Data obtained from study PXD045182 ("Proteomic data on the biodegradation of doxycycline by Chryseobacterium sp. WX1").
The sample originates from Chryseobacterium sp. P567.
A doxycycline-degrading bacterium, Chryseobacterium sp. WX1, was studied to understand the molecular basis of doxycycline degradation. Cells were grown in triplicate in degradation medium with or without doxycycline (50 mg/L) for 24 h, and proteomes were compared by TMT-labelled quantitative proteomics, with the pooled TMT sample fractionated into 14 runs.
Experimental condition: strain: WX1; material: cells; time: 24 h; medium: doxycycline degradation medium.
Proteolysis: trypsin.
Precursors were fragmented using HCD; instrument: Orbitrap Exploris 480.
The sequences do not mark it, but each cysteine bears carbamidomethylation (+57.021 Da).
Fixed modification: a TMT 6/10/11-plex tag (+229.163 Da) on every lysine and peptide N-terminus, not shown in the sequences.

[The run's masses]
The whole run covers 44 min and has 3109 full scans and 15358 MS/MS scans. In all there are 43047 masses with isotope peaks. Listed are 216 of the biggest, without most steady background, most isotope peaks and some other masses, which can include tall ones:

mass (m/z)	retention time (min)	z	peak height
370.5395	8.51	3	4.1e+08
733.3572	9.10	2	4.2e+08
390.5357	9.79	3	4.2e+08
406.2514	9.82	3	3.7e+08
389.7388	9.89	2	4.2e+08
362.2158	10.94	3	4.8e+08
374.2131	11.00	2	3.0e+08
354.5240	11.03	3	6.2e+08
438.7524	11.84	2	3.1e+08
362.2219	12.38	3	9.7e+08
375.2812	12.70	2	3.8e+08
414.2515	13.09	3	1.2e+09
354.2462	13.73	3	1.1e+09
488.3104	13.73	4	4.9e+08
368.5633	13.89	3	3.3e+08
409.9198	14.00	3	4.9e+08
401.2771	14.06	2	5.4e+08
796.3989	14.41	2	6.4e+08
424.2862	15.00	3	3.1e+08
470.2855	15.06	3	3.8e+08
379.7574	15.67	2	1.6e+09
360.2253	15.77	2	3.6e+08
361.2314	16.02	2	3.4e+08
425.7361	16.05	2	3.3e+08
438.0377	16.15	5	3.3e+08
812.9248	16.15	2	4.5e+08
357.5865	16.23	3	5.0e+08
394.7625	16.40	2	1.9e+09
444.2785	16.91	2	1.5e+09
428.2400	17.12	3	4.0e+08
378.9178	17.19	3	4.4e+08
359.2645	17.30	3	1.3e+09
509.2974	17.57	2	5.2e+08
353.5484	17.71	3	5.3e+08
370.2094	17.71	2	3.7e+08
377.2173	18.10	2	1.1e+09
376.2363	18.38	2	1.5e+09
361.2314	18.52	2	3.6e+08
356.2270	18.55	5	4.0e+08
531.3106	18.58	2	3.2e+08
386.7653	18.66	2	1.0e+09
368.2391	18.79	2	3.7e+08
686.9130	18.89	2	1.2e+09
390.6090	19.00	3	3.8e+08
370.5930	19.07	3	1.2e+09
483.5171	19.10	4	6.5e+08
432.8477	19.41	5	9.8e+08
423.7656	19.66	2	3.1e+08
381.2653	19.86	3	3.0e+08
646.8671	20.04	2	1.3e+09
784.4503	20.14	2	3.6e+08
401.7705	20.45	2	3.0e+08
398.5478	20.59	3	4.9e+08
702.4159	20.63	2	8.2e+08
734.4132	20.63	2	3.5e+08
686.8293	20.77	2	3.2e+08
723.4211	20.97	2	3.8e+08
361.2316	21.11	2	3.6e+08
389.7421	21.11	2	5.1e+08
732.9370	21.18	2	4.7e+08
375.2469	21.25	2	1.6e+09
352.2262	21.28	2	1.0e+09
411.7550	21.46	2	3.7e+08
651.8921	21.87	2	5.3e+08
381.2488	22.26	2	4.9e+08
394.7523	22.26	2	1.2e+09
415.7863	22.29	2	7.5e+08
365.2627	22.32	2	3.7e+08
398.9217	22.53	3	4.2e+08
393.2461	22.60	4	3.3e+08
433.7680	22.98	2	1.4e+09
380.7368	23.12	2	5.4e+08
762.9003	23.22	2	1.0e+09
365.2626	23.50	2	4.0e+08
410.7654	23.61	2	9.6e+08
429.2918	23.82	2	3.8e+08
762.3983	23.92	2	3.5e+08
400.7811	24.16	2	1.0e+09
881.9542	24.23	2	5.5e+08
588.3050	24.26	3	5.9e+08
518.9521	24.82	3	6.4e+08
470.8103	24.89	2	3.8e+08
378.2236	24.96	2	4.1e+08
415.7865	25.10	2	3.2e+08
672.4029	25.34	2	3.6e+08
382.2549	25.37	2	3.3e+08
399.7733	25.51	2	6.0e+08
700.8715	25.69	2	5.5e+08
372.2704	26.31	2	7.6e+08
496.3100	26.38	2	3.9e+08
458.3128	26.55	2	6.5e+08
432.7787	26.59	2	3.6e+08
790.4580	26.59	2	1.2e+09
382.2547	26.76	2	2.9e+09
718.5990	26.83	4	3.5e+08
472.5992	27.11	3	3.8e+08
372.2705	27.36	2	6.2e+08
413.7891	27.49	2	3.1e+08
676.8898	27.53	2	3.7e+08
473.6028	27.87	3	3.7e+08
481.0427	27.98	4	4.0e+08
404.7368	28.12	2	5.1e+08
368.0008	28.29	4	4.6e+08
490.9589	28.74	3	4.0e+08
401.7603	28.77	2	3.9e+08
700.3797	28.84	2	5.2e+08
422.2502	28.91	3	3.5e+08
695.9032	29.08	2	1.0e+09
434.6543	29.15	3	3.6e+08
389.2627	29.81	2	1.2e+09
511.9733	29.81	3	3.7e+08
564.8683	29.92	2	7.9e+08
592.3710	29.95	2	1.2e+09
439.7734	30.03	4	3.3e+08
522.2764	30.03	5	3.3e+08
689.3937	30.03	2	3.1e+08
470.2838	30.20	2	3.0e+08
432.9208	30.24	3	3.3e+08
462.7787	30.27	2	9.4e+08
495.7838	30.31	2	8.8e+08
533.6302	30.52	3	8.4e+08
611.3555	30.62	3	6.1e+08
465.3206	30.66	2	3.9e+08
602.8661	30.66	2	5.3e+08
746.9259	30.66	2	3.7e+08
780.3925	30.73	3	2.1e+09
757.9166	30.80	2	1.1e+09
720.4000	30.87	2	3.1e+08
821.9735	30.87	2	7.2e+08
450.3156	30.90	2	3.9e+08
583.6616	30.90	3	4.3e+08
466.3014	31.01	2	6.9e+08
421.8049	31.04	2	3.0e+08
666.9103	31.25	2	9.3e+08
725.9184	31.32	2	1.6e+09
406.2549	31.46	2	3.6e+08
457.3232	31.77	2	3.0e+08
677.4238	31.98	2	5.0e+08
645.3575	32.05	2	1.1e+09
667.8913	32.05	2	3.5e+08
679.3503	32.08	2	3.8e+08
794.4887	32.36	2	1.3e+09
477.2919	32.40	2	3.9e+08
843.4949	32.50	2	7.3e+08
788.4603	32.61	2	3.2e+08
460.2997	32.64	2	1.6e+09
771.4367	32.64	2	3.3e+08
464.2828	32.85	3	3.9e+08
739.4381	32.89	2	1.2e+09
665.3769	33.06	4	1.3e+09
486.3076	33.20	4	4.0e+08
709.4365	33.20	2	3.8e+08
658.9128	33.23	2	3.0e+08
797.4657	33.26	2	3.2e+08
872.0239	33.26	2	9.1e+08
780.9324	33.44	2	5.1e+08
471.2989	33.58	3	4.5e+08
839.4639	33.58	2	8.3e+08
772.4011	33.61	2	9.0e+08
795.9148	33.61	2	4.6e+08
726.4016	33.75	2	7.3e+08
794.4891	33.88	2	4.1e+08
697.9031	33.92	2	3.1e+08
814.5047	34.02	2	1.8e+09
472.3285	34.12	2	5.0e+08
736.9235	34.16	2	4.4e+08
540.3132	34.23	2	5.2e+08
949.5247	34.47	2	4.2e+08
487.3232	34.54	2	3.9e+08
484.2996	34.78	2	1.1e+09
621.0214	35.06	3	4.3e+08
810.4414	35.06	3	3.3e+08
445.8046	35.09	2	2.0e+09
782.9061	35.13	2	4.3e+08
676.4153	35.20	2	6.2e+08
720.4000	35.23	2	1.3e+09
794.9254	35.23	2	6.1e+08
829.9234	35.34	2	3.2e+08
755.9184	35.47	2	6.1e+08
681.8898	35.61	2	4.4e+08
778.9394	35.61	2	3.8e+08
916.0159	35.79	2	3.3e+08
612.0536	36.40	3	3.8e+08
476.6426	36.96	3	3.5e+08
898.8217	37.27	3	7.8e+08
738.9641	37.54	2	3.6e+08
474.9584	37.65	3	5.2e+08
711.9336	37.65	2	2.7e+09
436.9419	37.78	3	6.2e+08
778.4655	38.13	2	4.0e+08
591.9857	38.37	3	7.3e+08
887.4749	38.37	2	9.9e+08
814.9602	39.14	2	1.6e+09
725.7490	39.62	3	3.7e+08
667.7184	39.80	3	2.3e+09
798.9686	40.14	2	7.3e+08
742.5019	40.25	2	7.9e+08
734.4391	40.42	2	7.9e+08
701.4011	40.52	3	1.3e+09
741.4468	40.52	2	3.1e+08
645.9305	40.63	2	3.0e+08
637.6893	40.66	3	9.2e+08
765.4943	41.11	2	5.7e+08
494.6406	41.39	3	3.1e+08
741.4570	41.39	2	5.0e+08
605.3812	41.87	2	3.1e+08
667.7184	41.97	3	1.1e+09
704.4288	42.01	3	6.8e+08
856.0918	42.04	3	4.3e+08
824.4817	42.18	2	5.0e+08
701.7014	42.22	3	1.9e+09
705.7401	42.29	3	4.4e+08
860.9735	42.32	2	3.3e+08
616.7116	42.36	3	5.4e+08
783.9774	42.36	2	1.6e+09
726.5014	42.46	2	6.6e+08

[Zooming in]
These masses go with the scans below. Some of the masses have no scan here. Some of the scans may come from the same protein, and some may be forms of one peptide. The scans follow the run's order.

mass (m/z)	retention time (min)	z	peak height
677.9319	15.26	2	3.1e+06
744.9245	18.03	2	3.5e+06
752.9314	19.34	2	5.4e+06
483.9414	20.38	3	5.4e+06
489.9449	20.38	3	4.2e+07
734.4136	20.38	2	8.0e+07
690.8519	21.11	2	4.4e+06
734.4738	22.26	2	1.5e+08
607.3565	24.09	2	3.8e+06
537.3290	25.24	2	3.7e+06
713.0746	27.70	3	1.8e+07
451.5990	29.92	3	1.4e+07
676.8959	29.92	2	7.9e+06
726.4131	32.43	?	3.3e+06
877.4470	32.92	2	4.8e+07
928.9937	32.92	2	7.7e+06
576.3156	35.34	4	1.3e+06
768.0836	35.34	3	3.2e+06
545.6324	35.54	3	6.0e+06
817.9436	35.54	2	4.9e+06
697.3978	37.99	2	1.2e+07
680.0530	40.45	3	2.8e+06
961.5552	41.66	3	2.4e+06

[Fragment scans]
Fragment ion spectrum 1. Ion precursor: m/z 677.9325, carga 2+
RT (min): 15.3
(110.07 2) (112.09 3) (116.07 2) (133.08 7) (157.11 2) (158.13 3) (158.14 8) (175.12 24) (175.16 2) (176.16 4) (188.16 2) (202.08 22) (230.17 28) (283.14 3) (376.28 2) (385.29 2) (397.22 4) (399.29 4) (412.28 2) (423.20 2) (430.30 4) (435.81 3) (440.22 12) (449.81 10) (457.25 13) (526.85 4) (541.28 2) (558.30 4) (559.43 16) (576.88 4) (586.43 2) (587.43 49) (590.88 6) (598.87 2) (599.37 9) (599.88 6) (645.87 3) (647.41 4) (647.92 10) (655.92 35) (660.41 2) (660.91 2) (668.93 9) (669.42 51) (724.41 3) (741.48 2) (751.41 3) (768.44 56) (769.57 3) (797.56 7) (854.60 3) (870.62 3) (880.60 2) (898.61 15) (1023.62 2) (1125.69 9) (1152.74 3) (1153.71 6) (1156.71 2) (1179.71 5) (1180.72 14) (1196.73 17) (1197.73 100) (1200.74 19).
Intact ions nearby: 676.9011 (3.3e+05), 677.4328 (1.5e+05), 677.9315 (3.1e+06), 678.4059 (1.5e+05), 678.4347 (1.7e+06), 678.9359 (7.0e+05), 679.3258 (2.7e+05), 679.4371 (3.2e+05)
Peptide: KPITPGQR
Confidence: fairly confident, 95%
Source protein: Large ribosomal subunit protein uL2 (rplB, A0A1Z3W7B8, Chryseobacterium indologenes)
Peak assignments: 768.44 -> y7+ | 669.42 -> precursor-NH3++ | 587.43 -> b1+ | 230.17 -> tag ion | 175.12 -> y1+ | 559.43 -> a1+ | 898.61 -> b4+ | 457.25 -> y4+ | 440.22 -> y4-NH3+ | 449.81 -> b4++ | 668.93 -> precursor-H2O++ | 797.56 -> b3+ | 590.88 -> b7++ | 526.85 -> b6++ | 558.30 -> y5+ | 751.41 -> y7-NH3+ | 769.57 -> a3+ | 112.09 -> imm(R-NH3) | 283.14 -> internal PGQ | 870.62 -> a4+ | 541.28 -> y5-NH3+ | 880.60 -> b4-H2O+ | 157.11 -> y1-H2O+

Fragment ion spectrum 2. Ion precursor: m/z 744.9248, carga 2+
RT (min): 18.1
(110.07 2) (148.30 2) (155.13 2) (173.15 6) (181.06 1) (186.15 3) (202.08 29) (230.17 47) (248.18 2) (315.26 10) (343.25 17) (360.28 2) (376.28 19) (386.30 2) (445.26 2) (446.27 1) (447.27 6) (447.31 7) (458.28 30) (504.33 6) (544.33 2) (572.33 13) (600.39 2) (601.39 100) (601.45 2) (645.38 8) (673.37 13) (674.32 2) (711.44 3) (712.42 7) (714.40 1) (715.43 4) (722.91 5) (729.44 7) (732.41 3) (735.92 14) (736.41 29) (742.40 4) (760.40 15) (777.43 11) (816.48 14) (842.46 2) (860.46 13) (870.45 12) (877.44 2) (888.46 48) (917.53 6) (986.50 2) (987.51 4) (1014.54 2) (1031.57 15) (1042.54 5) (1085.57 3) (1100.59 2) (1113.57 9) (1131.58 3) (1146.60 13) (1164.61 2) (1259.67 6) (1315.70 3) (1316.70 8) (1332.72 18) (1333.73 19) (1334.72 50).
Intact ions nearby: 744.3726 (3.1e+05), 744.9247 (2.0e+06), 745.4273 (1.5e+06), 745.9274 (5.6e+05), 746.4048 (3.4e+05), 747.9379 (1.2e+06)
Peptide: LDNTSQPGAK
Confidence: confident, 99%
Source protein: OsmC family peroxiredoxin (EU348_11915, A0A411DNA5, Chryseobacterium indologenes)
Peak assignments: 601.39 -> y4+ | 888.46 -> b6+ | 230.17 -> tag ion | 458.28 -> b2+ | 736.41 -> precursor-NH3++ | 376.28 -> y1+ | 343.25 -> b1+ | 760.40 -> b5+ | 1031.57 -> y8+ | 735.92 -> precursor-H2O++ | 816.48 -> y6+ | 860.46 -> a6+ | 673.37 -> b4+ | 572.33 -> b3+ | 1146.60 -> y9+ | 870.45 -> b6-H2O+ | 315.26 -> a1+ | 1113.57 -> b9+ | 645.38 -> a4+ | 712.42 -> y5-NH3+ | 447.31 -> y2+ | 729.44 -> y5+ | 917.53 -> y7+ | 504.33 -> y3+ | 1042.54 -> b8+ | 742.40 -> b5-H2O+ | 732.41 -> a5+ | 1085.57 -> a9+ | 544.33 -> a3+ | 1014.54 -> y8-NH3+

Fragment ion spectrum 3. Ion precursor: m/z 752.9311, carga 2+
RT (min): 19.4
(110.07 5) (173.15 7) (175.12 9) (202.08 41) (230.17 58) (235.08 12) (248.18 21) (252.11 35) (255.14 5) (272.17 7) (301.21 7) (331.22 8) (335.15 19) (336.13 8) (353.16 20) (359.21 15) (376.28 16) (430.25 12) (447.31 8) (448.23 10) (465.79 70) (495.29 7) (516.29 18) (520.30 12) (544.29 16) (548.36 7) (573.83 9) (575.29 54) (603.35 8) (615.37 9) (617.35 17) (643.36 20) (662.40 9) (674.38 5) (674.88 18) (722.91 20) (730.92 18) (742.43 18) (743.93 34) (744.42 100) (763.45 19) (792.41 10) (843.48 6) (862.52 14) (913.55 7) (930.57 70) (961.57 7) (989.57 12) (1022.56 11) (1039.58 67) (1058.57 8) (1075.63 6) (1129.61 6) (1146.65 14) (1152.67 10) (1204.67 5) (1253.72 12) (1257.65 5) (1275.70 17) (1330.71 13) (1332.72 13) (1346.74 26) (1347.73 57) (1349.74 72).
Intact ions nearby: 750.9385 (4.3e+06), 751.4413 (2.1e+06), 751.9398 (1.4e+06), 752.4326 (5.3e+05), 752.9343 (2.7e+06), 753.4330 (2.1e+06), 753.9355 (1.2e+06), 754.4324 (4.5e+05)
Peptide: ETDGKPFPR
Confidence: fairly confident, 90%
Source protein: Glutamate synthase (AOB46_16215, A0A0N1KRS4, Chryseobacterium indologenes)
Peak assignments: 744.42 -> precursor-NH3++ | 930.57 -> y6+ | 465.79 -> y6++ | 230.17 -> tag ion | 575.29 -> b3+ | 743.93 -> precursor-H2O++ | 516.29 -> y4+ | 617.35 -> b7++ | 359.21 -> b1+ | 1146.65 -> y8+ | 989.57 -> b5+ | 175.12 -> y1+ | 573.83 -> y8++ | 331.22 -> a1+ | 272.17 -> y2+ | 961.57 -> a5+ | 495.29 -> b5++ | 913.55 -> y6-NH3+ | 1129.61 -> y8-NH3+ | 255.14 -> y2-NH3+

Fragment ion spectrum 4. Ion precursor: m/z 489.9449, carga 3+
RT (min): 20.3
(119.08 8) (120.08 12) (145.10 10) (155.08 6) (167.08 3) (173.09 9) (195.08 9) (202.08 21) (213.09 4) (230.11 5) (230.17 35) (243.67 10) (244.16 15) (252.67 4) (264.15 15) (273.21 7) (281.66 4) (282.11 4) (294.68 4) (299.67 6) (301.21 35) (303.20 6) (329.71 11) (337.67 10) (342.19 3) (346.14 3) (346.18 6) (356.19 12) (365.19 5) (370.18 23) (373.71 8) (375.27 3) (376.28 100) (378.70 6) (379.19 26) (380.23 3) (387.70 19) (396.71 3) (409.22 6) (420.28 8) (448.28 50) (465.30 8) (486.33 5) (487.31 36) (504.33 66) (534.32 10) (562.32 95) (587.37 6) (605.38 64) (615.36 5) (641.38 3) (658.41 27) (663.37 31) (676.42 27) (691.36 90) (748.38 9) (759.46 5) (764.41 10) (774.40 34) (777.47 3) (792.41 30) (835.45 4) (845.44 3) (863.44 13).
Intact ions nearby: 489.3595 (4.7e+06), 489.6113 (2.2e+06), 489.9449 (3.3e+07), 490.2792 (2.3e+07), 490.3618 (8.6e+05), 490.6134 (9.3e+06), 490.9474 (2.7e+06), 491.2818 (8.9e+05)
Peptide: AFNETATQK
Confidence: confident, 99%
Source protein: starch synthase (EU348_14985, A0A411DPX3, Chryseobacterium indologenes)
Peak assignments: 376.28 -> y1+ | 562.32 -> b3+ | 691.36 -> b4+ | 504.33 -> y2+ | 605.38 -> y3+ | 448.28 -> b2+ | 487.31 -> y2-NH3+ | 230.17 -> tag ion | 301.21 -> b1+ | 774.40 -> b5-H2O+ | 663.37 -> a4+ | 792.41 -> b5+ | 676.42 -> y4+ | 658.41 -> y4-H2O+ | 244.16 -> y2-NH3++ | 863.44 -> b6+ | 120.08 -> imm(F) | 329.71 -> y4-H2O++ | 534.32 -> a3+ | 764.41 -> a5+ | 145.10 -> internal TA-CO | 173.09 -> internal TA | 420.28 -> a2+ | 273.21 -> a1+ | 587.37 -> y3-H2O+ | 155.08 -> internal TA-H2O | 303.20 -> y3++ | 759.46 -> y5-H2O+ | 230.11 -> internal TQ | 486.33 -> y2-H2O+ | 835.45 -> a6+ | 294.68 -> y3-NH3++ | 252.67 -> y2++ | 777.47 -> y5+ | 845.44 -> b6-H2O+ | 380.23 -> y5-H2O++

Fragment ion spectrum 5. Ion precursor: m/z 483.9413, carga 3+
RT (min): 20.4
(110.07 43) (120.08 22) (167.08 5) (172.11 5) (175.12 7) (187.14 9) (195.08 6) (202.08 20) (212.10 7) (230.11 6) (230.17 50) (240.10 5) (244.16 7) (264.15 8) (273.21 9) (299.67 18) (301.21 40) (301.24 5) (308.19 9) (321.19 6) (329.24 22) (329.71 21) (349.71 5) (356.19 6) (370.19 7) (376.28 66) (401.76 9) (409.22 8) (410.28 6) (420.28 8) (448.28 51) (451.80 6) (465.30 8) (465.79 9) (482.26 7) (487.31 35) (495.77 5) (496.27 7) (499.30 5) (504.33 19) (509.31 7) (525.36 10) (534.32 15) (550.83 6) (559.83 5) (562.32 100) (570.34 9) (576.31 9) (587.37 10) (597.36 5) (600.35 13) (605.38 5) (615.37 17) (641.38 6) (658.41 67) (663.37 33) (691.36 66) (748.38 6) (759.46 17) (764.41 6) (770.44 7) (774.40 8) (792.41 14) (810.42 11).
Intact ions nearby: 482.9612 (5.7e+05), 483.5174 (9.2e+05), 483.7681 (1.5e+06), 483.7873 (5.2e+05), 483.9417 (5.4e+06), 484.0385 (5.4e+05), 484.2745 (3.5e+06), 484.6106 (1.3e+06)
Against scan 4, the neutral mass is about 18.01 Da lighter. Shared peaks include that scan's b1+, b2+, b3+, b4+, b5+, y1+ and y2+. Shifted by that mass: that scan's y3+ to 587.37, y4+ to 658.41, y5+ to 759.46.
Peptide: AFNETAT[Dehydrated]QK
Confidence: fairly confident, 85%
Source protein: starch synthase (EU348_14985, A0A411DPX3, Chryseobacterium indologenes)
Peak assignments: 562.32 -> b3+ | 658.41 -> y4+ | 691.36 -> b4+ | 376.28 -> y1+ | 448.28 -> b2+ | 230.17 -> tag ion | 301.21 -> b1+ | 487.31 -> y2-NH3+ | 663.37 -> a4+ | 120.08 -> imm(F) | 329.71 -> y4++ | 504.33 -> y2+ | 759.46 -> y5+ | 534.32 -> a3+ | 792.41 -> b5+ | 587.37 -> y3+ | 570.34 -> y3-NH3+ | 273.21 -> a1+ | 420.28 -> a2+ | 774.40 -> b5-H2O+ | 244.16 -> y2-NH3++ | 212.10 -> internal T[Dehydrated]Q | 764.41 -> a5+ | 321.19 -> y4-NH3++ | 641.38 -> y4-NH3+

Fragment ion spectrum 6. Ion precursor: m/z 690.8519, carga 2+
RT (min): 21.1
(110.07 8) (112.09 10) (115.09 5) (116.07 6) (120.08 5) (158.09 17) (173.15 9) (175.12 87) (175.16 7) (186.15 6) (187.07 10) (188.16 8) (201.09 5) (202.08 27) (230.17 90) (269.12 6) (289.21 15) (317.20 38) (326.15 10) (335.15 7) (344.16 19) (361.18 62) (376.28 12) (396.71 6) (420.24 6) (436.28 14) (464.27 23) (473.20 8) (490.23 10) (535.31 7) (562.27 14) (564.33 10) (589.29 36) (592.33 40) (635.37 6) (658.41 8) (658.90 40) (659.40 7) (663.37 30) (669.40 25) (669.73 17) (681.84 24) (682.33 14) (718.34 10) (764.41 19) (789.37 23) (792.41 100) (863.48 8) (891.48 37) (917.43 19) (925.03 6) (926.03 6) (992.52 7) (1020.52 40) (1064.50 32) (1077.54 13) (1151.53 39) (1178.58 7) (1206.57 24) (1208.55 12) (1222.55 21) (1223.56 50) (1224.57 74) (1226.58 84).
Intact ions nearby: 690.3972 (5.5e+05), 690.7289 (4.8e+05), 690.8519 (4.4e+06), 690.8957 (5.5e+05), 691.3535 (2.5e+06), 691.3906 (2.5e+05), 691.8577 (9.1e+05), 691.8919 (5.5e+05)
Peptide: SFQAEVEGER
Confidence: confident, 99%
Source protein: OsmC family peroxiredoxin (EU348_11915, A0A411DNA5, Chryseobacterium indologenes)
Peak assignments: 792.41 -> b5+ | 230.17 -> tag ion | 175.12 -> y1+ | 361.18 -> y3+ | 1020.52 -> b7+ | 592.33 -> b3+ | 317.20 -> b1+ | 891.48 -> b6+ | 589.29 -> y5+ | 1064.50 -> y9+ | 663.37 -> b4+ | 681.84 -> precursor-H2O++ | 464.27 -> b2+ | 789.37 -> y7+ | 917.43 -> y8+ | 344.16 -> y3-NH3+ | 764.41 -> a5+ | 158.09 -> y1-NH3+ | 289.21 -> a1+ | 436.28 -> a2+ | 682.33 -> precursor-NH3++ | 1077.54 -> b8+ | 718.34 -> y6+ | 187.07 -> internal EG | 490.23 -> y4+ | 112.09 -> imm(R-NH3) | 564.33 -> a3+ | 863.48 -> a6+ | 473.20 -> y4-NH3+ | 992.52 -> a7+ | 635.37 -> a4+ | 201.09 -> internal AE | 120.08 -> imm(F)

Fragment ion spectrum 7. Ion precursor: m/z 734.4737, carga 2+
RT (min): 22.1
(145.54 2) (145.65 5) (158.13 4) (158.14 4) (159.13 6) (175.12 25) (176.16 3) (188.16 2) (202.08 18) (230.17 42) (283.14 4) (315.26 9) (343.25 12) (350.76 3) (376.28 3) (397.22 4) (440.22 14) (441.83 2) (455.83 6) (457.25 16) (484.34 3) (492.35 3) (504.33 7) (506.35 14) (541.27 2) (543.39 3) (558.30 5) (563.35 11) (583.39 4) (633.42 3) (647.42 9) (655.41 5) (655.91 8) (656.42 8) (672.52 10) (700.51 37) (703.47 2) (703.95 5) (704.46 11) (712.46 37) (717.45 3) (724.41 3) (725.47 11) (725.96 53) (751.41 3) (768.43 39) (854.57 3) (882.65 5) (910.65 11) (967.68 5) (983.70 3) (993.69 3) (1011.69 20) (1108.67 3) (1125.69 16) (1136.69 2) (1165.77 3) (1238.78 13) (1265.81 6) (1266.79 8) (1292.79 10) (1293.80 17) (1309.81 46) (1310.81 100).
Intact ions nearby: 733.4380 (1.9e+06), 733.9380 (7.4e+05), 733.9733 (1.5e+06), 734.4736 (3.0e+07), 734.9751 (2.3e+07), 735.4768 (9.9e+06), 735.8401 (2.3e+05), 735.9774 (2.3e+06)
Relative to scan 1, this peptide measures about 113.08 Da heavier. Recurring here: that scan's y1+, y4+, y5+ and y7+. Shifted by that mass, divided by the ion's charge: that scan's b1+ to 700.51 (b2+ here), b3+ to 910.65 (b4+ here), b4+ to 1011.69 (b5+ here), b4++ to 506.35 (b5++ here), b6++ to 583.39 (b7++ here).
Peptide: LKPITPGQR
Confidence: confident, 98%
Source protein: Large ribosomal subunit protein uL2 (rplB, A0A1Z3W7B8, Chryseobacterium indologenes)
Peak assignments: 725.96 -> precursor-NH3++ | 230.17 -> tag ion | 768.43 -> y7+ | 700.51 -> b2+ | 175.12 -> y1+ | 1011.69 -> b5+ | 1125.69 -> y8+ | 457.25 -> y4+ | 440.22 -> y4-NH3+ | 506.35 -> b5++ | 343.25 -> b1+ | 725.47 -> precursor-H2O++ | 563.35 -> y8++ | 910.65 -> b4+ | 672.52 -> a2+ | 647.42 -> b8++ | 315.26 -> a1+ | 455.83 -> b4++ | 882.65 -> a4+ | 558.30 -> y5+ | 583.39 -> b7++ | 283.14 -> internal PGQ | 983.70 -> a5+ | 993.69 -> b5-H2O+ | 751.41 -> y7-NH3+ | 1108.67 -> y8-NH3+ | 1165.77 -> b7+ | 541.27 -> y5-NH3+

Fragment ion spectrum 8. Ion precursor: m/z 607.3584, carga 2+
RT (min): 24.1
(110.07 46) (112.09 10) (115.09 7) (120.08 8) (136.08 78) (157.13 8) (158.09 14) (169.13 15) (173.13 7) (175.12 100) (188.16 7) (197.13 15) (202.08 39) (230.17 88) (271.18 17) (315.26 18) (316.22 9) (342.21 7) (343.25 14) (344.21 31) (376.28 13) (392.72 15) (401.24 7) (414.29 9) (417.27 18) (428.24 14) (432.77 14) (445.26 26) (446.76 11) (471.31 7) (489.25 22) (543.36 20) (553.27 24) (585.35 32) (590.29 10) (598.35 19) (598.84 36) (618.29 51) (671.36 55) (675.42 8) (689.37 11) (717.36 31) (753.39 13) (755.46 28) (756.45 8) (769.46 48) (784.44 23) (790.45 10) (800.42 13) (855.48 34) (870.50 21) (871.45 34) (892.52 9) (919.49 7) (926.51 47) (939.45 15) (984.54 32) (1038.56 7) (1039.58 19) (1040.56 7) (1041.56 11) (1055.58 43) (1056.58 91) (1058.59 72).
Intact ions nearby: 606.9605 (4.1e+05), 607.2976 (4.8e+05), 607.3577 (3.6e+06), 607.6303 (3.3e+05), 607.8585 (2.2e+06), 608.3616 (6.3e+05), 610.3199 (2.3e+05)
Peptide: NTPEIAAIR
Confidence: confident, 99%
Source protein: a variant or close relative of Glutamate synthase (AOB46_16215, A0A0N1KRS4, Chryseobacterium indologenes)
Peak assignments: 175.12 -> y1+ | 230.17 -> tag ion | 671.36 -> b4+ | 769.46 -> y7+ | 926.51 -> b7+ | 598.84 -> precursor-NH3++ | 855.48 -> b6+ | 344.21 -> b1+ | 445.26 -> b2+ | 784.44 -> b5+ | 870.50 -> y8+ | 543.36 -> y5+ | 598.35 -> precursor-H2O++ | 417.27 -> a2+ | 271.18 -> y2-NH3+ | 158.09 -> y1-NH3+ | 112.09 -> imm(R-NH3) | 316.22 -> a1+ | 756.45 -> a5+ | 342.21 -> y3-NH3+

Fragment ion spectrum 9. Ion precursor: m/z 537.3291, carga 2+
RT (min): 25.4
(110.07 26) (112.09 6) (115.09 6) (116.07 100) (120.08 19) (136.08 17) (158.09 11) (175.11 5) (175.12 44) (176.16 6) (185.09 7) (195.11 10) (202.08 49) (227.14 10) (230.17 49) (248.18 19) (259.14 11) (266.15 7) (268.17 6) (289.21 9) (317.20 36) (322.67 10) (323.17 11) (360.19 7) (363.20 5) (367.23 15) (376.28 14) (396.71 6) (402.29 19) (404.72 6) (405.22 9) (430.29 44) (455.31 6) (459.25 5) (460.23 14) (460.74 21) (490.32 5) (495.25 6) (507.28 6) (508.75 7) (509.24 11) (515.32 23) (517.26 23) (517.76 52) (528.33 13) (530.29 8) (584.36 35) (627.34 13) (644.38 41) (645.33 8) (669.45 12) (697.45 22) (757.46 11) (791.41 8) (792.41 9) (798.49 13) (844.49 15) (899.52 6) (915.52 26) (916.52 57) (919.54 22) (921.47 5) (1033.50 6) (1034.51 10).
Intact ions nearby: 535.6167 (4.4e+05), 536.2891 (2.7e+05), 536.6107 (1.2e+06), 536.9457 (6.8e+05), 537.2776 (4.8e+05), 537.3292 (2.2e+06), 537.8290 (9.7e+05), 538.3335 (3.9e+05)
Peptide: SIPGITTR
Confidence: fairly confident, 90%
Source protein: Transcriptional regulator (EU348_09710, A0A411DM49, Chryseobacterium indologenes)
Peak assignments: 230.17 -> tag ion | 175.12 -> y1+ | 430.29 -> b2+ | 644.38 -> y6+ | 317.20 -> b1+ | 584.36 -> b4+ | 697.45 -> b5+ | 402.29 -> a2+ | 627.34 -> y6-NH3+ | 798.49 -> b6+ | 528.33 -> precursor-H2O++ | 669.45 -> a5+ | 158.09 -> y1-NH3+ | 757.46 -> y7+ | 259.14 -> y2-NH3+ | 289.21 -> a1+ | 530.29 -> y5-NH3+ | 360.19 -> y3-NH3+ | 112.09 -> imm(R-NH3) | 268.17 -> internal IPG

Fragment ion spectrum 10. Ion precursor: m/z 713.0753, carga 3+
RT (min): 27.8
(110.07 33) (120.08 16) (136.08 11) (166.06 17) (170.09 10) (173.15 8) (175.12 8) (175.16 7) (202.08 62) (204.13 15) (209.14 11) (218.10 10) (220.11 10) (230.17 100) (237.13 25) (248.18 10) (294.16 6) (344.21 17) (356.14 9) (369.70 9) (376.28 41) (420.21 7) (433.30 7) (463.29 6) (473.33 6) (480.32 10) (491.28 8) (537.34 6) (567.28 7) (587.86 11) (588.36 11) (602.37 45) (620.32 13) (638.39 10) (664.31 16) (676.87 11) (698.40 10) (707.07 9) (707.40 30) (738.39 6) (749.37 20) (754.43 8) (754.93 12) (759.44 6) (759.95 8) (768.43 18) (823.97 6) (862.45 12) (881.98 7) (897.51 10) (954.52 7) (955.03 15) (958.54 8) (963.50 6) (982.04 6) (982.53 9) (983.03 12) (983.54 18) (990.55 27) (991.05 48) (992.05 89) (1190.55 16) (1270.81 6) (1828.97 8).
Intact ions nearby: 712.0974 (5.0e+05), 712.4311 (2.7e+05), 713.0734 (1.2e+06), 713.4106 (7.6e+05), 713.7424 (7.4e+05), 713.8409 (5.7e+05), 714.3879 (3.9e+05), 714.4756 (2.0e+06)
Peptide: NFEEITTNKPEK
Confidence: confident, 99%
Source protein: Large ribosomal subunit protein uL2 (rplB, A0A1Z3W7B8, Chryseobacterium indologenes)
Peak assignments: 230.17 -> tag ion | 602.37 -> y3+ | 376.28 -> y1+ | 707.40 -> precursor-NH3+++ | 749.37 -> b4+ | 768.43 -> b9++ | 344.21 -> b1+ | 120.08 -> imm(F) | 620.32 -> b3+ | 862.45 -> b5+ | 588.36 -> y6++ isotope | 587.86 -> y6++ | 480.32 -> y4++ | 897.51 -> y11++ | 638.39 -> y7++ | 698.40 -> internal NKPE | 707.07 -> precursor-H2O+++ | 759.95 -> y9++ isotope | 491.28 -> b2+ | 759.44 -> y9++ | 963.50 -> b6+ | 823.97 -> y10++ | 537.34 -> y5++ | 463.29 -> a2+

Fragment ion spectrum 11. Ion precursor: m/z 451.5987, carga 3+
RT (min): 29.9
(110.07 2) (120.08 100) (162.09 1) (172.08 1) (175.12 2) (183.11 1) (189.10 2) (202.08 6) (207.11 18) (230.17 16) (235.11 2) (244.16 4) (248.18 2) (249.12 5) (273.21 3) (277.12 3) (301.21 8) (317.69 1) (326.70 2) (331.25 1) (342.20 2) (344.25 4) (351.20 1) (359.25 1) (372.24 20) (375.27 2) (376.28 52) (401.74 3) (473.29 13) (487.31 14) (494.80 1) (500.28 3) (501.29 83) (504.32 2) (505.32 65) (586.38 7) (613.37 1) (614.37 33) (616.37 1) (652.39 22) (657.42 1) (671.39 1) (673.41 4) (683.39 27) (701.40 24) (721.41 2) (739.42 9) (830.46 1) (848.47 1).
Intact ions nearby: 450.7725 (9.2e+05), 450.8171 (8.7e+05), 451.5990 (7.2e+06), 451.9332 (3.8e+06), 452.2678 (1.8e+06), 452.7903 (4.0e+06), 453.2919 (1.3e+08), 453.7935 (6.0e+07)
Peptide: AAELSFEK
Confidence: confident, 99%
Source protein: OsmC family peroxiredoxin (EU348_11915, A0A411DNA5, Chryseobacterium indologenes)
Peak assignments: 120.08 -> imm(F) | 501.29 -> b3+ | 505.32 -> y2+ | 376.28 -> y1+ | 614.37 -> b4+ | 683.39 -> b5-H2O+ | 701.40 -> b5+ | 652.39 -> y3+ | 372.24 -> b2+ | 207.11 -> internal SF-CO | 230.17 -> tag ion | 487.31 -> y2-H2O+ | 473.29 -> a3+ | 739.42 -> y4+ | 301.21 -> b1+ | 586.38 -> a4+ | 249.12 -> internal FE-CO | 673.41 -> a5+ | 244.16 -> y2-H2O++ | 344.25 -> a2+ | 277.12 -> internal FE | 273.21 -> a1+ | 721.41 -> y4-H2O+ | 235.11 -> internal SF | 326.70 -> y3++ | 830.46 -> b6-H2O+ | 359.25 -> y1-NH3+ | 317.69 -> y3-H2O++ | 848.47 -> b6+

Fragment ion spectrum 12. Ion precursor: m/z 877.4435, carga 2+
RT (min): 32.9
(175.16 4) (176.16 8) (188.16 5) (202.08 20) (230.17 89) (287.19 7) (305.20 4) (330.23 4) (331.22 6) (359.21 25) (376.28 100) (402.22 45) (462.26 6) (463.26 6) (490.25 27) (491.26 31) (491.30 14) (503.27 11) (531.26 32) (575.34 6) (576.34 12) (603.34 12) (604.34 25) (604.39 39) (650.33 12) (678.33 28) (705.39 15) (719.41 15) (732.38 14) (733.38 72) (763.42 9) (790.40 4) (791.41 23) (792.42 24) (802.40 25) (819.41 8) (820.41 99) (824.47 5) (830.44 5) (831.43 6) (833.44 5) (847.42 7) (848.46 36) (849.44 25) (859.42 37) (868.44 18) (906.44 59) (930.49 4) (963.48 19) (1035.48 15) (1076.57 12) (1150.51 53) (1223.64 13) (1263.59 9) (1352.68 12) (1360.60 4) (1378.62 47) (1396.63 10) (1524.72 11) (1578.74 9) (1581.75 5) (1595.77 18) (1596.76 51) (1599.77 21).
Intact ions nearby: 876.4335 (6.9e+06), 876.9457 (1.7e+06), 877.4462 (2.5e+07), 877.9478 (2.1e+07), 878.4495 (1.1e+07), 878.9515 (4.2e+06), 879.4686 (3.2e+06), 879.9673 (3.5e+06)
Peptide: GDEFLDEDLDK
Confidence: fairly confident, 90%
Source protein: starch synthase (EU348_14985, A0A411DPX3, Chryseobacterium indologenes)
Peak assignments: 376.28 -> y1+ | 230.17 -> tag ion | 906.44 -> b6+ | 1150.51 -> b8+ | 1378.62 -> b10+ | 402.22 -> b2+ | 604.39 -> y3+ | 848.46 -> y5+ | 531.26 -> b3+ | 678.33 -> b4+ | 792.42 -> b5+ isotope | 791.41 -> b5+ | 963.48 -> y6+ | 868.44 -> precursor-H2O++ | 1035.48 -> b7+ | 719.41 -> y4+ | 491.30 -> y2+ | 1223.64 -> y8+ | 1076.57 -> y7+ | 650.33 -> a4+ | 1352.68 -> y9+ | 503.27 -> a3+ | 1263.59 -> b9+ | 763.42 -> a5+ | 287.19 -> b1+ | 831.43 -> y5-NH3+ | 830.44 -> y5-H2O+ | 1360.60 -> b10-H2O+

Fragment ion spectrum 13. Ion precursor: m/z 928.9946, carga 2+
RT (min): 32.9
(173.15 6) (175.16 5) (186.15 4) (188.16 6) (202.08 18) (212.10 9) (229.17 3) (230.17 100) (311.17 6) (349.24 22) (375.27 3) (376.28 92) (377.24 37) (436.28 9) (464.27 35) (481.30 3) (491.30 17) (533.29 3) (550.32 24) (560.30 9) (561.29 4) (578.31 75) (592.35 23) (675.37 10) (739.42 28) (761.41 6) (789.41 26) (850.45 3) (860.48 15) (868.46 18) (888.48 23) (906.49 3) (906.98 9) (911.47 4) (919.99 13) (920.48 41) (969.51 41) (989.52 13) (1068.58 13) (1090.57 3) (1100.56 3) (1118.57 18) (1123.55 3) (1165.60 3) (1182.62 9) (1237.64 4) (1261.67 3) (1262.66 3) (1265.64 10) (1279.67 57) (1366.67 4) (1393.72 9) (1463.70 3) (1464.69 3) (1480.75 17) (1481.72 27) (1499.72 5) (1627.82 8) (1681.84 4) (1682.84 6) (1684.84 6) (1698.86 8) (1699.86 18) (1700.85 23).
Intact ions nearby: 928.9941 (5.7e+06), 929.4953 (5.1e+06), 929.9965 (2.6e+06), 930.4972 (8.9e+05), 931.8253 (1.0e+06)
Peptide: FSNPNVTEFTDK
Confidence: confident, 99%
Source protein: O-succinylhomoserine sulfhydrylase (metZ, A0AAJ1R0M6, Chryseobacterium gambrini)
Peak assignments: 230.17 -> tag ion | 376.28 -> y1+ | 578.31 -> b3+ | 1279.67 -> y9+ | 969.51 -> y6+ | 920.48 -> precursor-NH3++ | 377.24 -> b1+ | 464.27 -> b2+ | 739.42 -> y4+ | 1481.72 -> b11+ | 789.41 -> b5+ | 550.32 -> a3+ | 592.35 -> y3+ | 888.48 -> b6+ | 349.24 -> a1+ | 1118.57 -> b8+ | 868.46 -> y5+ | 1480.75 -> y11+ | 491.30 -> y2+ | 860.48 -> a6+ | 919.99 -> precursor-H2O++ | 989.52 -> b7+ | 1068.58 -> y7+ | 675.37 -> b4+ | 1265.64 -> b9+ | 212.10 -> internal NP | 1182.62 -> y8+ | 436.28 -> a2+ | 560.30 -> b3-H2O+ | 1393.72 -> y10+ | 311.17 -> internal PNV | 761.41 -> a5+ | 1366.67 -> b10+ | 561.29 -> b3-NH3+ | 1237.64 -> a9+ | 1464.69 -> b11-NH3+ | 850.45 -> y5-H2O+ | 1463.70 -> b11-H2O+ | 1261.67 -> y9-H2O+ | 1262.66 -> y9-NH3+ | 1100.56 -> b8-H2O+ | 1090.57 -> a8+ | 1165.60 -> y8-NH3+

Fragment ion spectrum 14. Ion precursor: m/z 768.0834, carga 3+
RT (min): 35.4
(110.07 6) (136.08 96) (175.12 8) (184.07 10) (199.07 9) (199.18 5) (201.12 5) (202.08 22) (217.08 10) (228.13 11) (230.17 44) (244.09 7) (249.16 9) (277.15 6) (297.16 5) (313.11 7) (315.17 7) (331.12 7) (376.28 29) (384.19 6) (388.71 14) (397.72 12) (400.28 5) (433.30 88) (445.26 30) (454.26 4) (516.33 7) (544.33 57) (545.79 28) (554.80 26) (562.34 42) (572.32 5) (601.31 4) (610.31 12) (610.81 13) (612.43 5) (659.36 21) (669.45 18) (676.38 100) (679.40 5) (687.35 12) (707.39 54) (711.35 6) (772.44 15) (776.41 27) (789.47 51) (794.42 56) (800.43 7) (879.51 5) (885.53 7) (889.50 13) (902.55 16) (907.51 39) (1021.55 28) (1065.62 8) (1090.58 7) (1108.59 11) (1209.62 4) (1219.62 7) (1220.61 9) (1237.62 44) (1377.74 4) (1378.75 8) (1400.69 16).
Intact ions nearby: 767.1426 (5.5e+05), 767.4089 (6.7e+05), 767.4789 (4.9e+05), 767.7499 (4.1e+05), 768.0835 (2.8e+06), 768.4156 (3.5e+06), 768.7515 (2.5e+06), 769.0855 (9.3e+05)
Peptide: SQVYSLNSEYLLNEGK
Confidence: confident, 99%
Source protein: Uncharacterized protein (EU348_06550, A0A411DKR8, Chryseobacterium indologenes)
Peak assignments: 676.38 -> y4+ | 136.08 -> imm(Y) | 433.30 -> y2+ | 544.33 -> b3+ | 794.42 -> b5+ | 707.39 -> b4+ | 789.47 -> y5+ | 230.17 -> tag ion | 1237.62 -> b9+ | 562.34 -> y3+ | 907.51 -> b6+ | 445.26 -> b2+ | 376.28 -> y1+ | 1021.55 -> b7+ | 776.41 -> b5-H2O+ | 659.36 -> y4-NH3+ | 1400.69 -> b10+ | 902.55 -> y6+ | 772.44 -> y5-NH3+ | 889.50 -> b6-H2O+ | 228.13 -> internal QV | 1108.59 -> b8+ | 217.08 -> internal SE | 199.07 -> internal SE-H2O | 249.16 -> internal YL-CO | 1065.62 -> y7+ | 516.33 -> a3+ | 313.11 -> internal NSE-H2O | 315.17 -> internal SLN | 244.09 -> internal NE | 1219.62 -> b9-H2O+ | 1090.58 -> b8-H2O+ | 885.53 -> y6-NH3+ | 331.12 -> internal NSE | 277.15 -> internal YL | 201.12 -> internal SL | 297.16 -> internal SLN-H2O | 679.40 -> a4+ | 879.51 -> a6+ | 1209.62 -> a9+

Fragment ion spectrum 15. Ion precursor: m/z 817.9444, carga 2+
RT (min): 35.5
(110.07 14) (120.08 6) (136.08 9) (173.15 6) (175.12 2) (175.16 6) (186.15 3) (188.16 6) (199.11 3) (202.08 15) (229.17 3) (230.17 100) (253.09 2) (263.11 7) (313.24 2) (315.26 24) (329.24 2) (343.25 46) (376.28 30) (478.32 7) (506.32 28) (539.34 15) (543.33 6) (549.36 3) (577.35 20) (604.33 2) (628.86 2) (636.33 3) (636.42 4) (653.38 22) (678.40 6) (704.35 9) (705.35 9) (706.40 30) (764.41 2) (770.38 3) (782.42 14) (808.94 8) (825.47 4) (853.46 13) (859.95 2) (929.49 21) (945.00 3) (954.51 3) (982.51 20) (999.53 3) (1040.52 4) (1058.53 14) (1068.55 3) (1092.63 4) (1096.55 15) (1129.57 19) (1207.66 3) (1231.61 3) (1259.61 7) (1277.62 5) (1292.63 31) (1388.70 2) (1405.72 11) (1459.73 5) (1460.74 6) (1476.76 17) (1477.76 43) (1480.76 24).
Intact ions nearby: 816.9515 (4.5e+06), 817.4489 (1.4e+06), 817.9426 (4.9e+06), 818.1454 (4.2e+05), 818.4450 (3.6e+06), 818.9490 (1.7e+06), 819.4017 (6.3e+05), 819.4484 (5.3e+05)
Peptide: LYAEFENYK
Confidence: confident, 99%
Source protein: Protein GrpE (grpE, A0AAD0YZ20, Chryseobacterium indologenes)
Peak assignments: 230.17 -> tag ion | 343.25 -> b1+ | 1292.63 -> y8+ | 706.40 -> b4+ | 376.28 -> y1+ | 506.32 -> b2+ | 315.26 -> a1+ | 653.38 -> y3+ | 929.49 -> y5+ | 577.35 -> b3+ | 982.51 -> b6+ | 1129.57 -> y7+ | 1096.55 -> b7+ | 539.34 -> y2+ | 1058.53 -> y6+ | 782.42 -> y4+ | 853.46 -> b5+ | 136.08 -> imm(Y) | 808.94 -> precursor-H2O++ | 1259.61 -> b8+ | 478.32 -> a2+ | 120.08 -> imm(F) | 678.40 -> a4+ | 825.47 -> a5+ | 1040.52 -> y6-H2O+ | 954.51 -> a6+ | 549.36 -> a3+ | 1231.61 -> a8+ | 1068.55 -> a7+ | 764.41 -> y4-H2O+

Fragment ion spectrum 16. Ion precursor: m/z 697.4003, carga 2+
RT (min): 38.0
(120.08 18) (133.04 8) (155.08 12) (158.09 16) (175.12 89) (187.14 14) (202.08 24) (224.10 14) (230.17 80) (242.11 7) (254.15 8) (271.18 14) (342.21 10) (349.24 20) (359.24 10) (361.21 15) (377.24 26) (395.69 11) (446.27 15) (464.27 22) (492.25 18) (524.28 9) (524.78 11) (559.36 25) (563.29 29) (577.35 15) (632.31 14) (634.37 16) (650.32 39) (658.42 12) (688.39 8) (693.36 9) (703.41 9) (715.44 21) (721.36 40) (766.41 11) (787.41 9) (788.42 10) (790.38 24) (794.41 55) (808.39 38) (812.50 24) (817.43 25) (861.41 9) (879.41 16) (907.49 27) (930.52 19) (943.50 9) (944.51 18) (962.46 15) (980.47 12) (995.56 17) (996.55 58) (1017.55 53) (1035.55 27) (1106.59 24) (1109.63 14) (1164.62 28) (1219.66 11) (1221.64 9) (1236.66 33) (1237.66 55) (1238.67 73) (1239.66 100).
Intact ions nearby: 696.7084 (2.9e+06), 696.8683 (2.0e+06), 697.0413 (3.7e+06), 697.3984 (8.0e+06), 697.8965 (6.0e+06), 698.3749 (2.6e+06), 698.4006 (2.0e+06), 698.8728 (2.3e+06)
Peptide: FSLGCIQALR
Confidence: fairly confident, 90%
Source protein: Glutamate synthase (AOB46_16215, A0A0N1KRS4, Chryseobacterium indologenes)
Peak assignments: 175.12 -> y1+ | 230.17 -> tag ion | 794.41 -> b5+ | 1017.55 -> y9+ | 907.49 -> b6+ | 1035.55 -> b7+ | 377.24 -> b1+ | 817.43 -> y7+ | 1106.59 -> b8+ | 464.27 -> b2+ | 349.24 -> a1+ | 930.52 -> y8+ | 120.08 -> imm(F) | 158.09 -> y1-NH3+ | 634.37 -> b4+ | 577.35 -> b3+ | 271.18 -> y2-NH3+ | 766.41 -> a5+ | 359.24 -> y3+ | 342.21 -> y3-NH3+ | 688.39 -> precursor-H2O++ | 133.04 -> imm(C(cam))

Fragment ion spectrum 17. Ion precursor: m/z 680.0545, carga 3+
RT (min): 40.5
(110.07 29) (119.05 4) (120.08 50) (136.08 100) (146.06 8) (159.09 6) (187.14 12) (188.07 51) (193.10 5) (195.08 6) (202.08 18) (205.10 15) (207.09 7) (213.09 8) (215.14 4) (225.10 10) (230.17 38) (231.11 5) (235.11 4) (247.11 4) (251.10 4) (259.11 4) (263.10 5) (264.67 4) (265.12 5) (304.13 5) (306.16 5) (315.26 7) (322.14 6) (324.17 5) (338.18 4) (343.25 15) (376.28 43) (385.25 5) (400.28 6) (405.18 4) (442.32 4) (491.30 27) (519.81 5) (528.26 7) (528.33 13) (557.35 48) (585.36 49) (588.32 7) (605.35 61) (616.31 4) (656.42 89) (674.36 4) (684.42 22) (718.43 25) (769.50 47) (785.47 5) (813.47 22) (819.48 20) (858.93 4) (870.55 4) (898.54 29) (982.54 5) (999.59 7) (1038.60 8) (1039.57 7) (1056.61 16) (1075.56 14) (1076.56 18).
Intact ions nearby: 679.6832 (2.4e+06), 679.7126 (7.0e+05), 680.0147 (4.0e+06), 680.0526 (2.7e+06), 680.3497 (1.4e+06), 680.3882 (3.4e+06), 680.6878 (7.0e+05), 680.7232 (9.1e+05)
Peptide: IVDVIETGYTLNDK
Confidence: confident, 99%
Source protein: Protein GrpE (grpE, A0AAD0YZ20, Chryseobacterium indologenes)
Peak assignments: 136.08 -> imm(Y) | 656.42 -> b4+ | 605.35 -> y3+ | 557.35 -> b3+ | 769.50 -> b5+ | 376.28 -> y1+ | 230.17 -> tag ion | 898.54 -> b6+ | 491.30 -> y2+ | 718.43 -> y4+ | 819.48 -> y5+ | 1056.61 -> b8+ | 343.25 -> b1+ | 187.14 -> internal TL-CO | 1038.60 -> b8-H2O+ | 315.26 -> a1+ | 588.32 -> y3-NH3+ | 999.59 -> b7+ | 322.14 -> internal TGY | 265.12 -> internal YT | 304.13 -> internal TGY-H2O | 982.54 -> y6+ | 442.32 -> b2+ | 870.55 -> a6+ | 247.11 -> internal YT-H2O | 215.14 -> internal TL

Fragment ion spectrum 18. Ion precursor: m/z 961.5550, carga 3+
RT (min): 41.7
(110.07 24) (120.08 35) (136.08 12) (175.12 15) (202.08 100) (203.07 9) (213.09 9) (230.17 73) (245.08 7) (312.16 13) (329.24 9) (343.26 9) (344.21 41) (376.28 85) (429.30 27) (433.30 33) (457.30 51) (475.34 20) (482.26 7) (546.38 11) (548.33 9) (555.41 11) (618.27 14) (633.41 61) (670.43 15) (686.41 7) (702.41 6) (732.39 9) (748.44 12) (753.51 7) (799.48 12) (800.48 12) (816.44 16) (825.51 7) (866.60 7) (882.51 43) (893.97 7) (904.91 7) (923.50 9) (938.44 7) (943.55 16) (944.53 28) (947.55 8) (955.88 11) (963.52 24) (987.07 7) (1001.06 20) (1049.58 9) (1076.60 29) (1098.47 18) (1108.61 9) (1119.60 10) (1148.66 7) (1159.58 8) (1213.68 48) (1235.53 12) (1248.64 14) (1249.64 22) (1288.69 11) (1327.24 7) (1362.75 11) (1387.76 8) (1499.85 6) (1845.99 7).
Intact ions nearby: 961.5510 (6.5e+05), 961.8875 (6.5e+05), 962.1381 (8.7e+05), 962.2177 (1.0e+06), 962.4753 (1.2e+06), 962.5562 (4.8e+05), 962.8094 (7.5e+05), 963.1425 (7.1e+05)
Peptide: NIPLGTVISCVEMKPGQGAILAR
Confidence: fairly confident, 90%
Source protein: Large ribosomal subunit protein uL2 (rplB, A0A1Z3W7B8, Chryseobacterium indologenes)
Peak assignments: 230.17 -> tag ion | 457.30 -> b2+ | 1213.68 -> y21++ | 882.51 -> y9+ | 344.21 -> b1+ | 429.30 -> a2+ | 1001.06 -> b14++ | 175.12 -> y1+ | 955.88 -> precursor-NH3+++ | 923.50 -> y15++ | 1108.61 -> y19++ | 1049.58 -> b15++ | 1845.99 -> y15+ | 825.51 -> b6+ | 1499.85 -> y12+

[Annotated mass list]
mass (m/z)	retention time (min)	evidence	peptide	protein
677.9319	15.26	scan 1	KPITPGQR	rplB
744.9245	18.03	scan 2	LDNTSQPGAK	OsmC family peroxiredoxin (A0A411DNA5)
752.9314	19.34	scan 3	ETDGKPFPR	Glutamate synthase (A0A0N1KRS4)
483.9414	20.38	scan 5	AFNETAT[Dehydrated]QK	starch synthase (A0A411DPX3)
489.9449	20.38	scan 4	AFNETATQK	starch synthase (A0A411DPX3)
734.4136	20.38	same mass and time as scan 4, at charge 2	AFNETATQK	starch synthase (A0A411DPX3)
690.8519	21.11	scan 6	SFQAEVEGER	OsmC family peroxiredoxin (A0A411DNA5)
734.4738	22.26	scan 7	LKPITPGQR	rplB
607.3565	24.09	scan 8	NTPEIAAIR	a variant or close relative of Glutamate synthase (A0A0N1KRS4)
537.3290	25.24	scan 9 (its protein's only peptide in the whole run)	SIPGITTR	Transcriptional regulator (A0A411DM49) (rests on one peptide)
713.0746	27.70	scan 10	NFEEITTNKPEK	rplB
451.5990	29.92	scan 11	AAELSFEK	OsmC family peroxiredoxin (A0A411DNA5)
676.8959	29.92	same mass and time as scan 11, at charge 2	AAELSFEK	OsmC family peroxiredoxin (A0A411DNA5)
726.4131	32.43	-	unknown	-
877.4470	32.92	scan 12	GDEFLDEDLDK	starch synthase (A0A411DPX3)
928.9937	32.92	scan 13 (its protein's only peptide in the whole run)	FSNPNVTEFTDK	metZ (rests on one peptide)
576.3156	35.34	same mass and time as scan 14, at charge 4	SQVYSLNSEYLLNEGK	Uncharacterized protein (A0A411DKR8)
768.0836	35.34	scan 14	SQVYSLNSEYLLNEGK	Uncharacterized protein (A0A411DKR8)
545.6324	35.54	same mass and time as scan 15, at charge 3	LYAEFENYK	grpE
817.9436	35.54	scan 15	LYAEFENYK	grpE
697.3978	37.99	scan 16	FSLGCIQALR	Glutamate synthase (A0A0N1KRS4)
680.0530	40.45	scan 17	IVDVIETGYTLNDK	grpE
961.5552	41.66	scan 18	NIPLGTVISCVEMKPGQGAILAR	rplB

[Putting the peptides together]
- Scans 1, 7, 10 and 18: 4 peptides of Large ribosomal subunit protein uL2 (rplB, A0A1Z3W7B8, Chryseobacterium indologenes). These scans cover residues 6-14, 20-31 and 134-156 of its 273 residues.
- Scans 2, 6 and 11: 3 peptides of OsmC family peroxiredoxin (EU348_11915, A0A411DNA5, Chryseobacterium indologenes). These scans cover residues 26-35, 68-77 and 107-114 of its 139 residues.
- Scans 3, 8 and 16: 3 peptides of Glutamate synthase (AOB46_16215, A0A0N1KRS4, Chryseobacterium indologenes) or of its close relatives.
- Scans 4, 5 and 12: 2 peptides of starch synthase (EU348_14985, A0A411DPX3, Chryseobacterium indologenes). These scans cover residues 224-243 of its 256 residues.
- Scans 15 and 17: 2 peptides of Protein GrpE (grpE, A0AAD0YZ20, Chryseobacterium indologenes). These scans cover residues 49-57 and 154-167 of its 178 residues.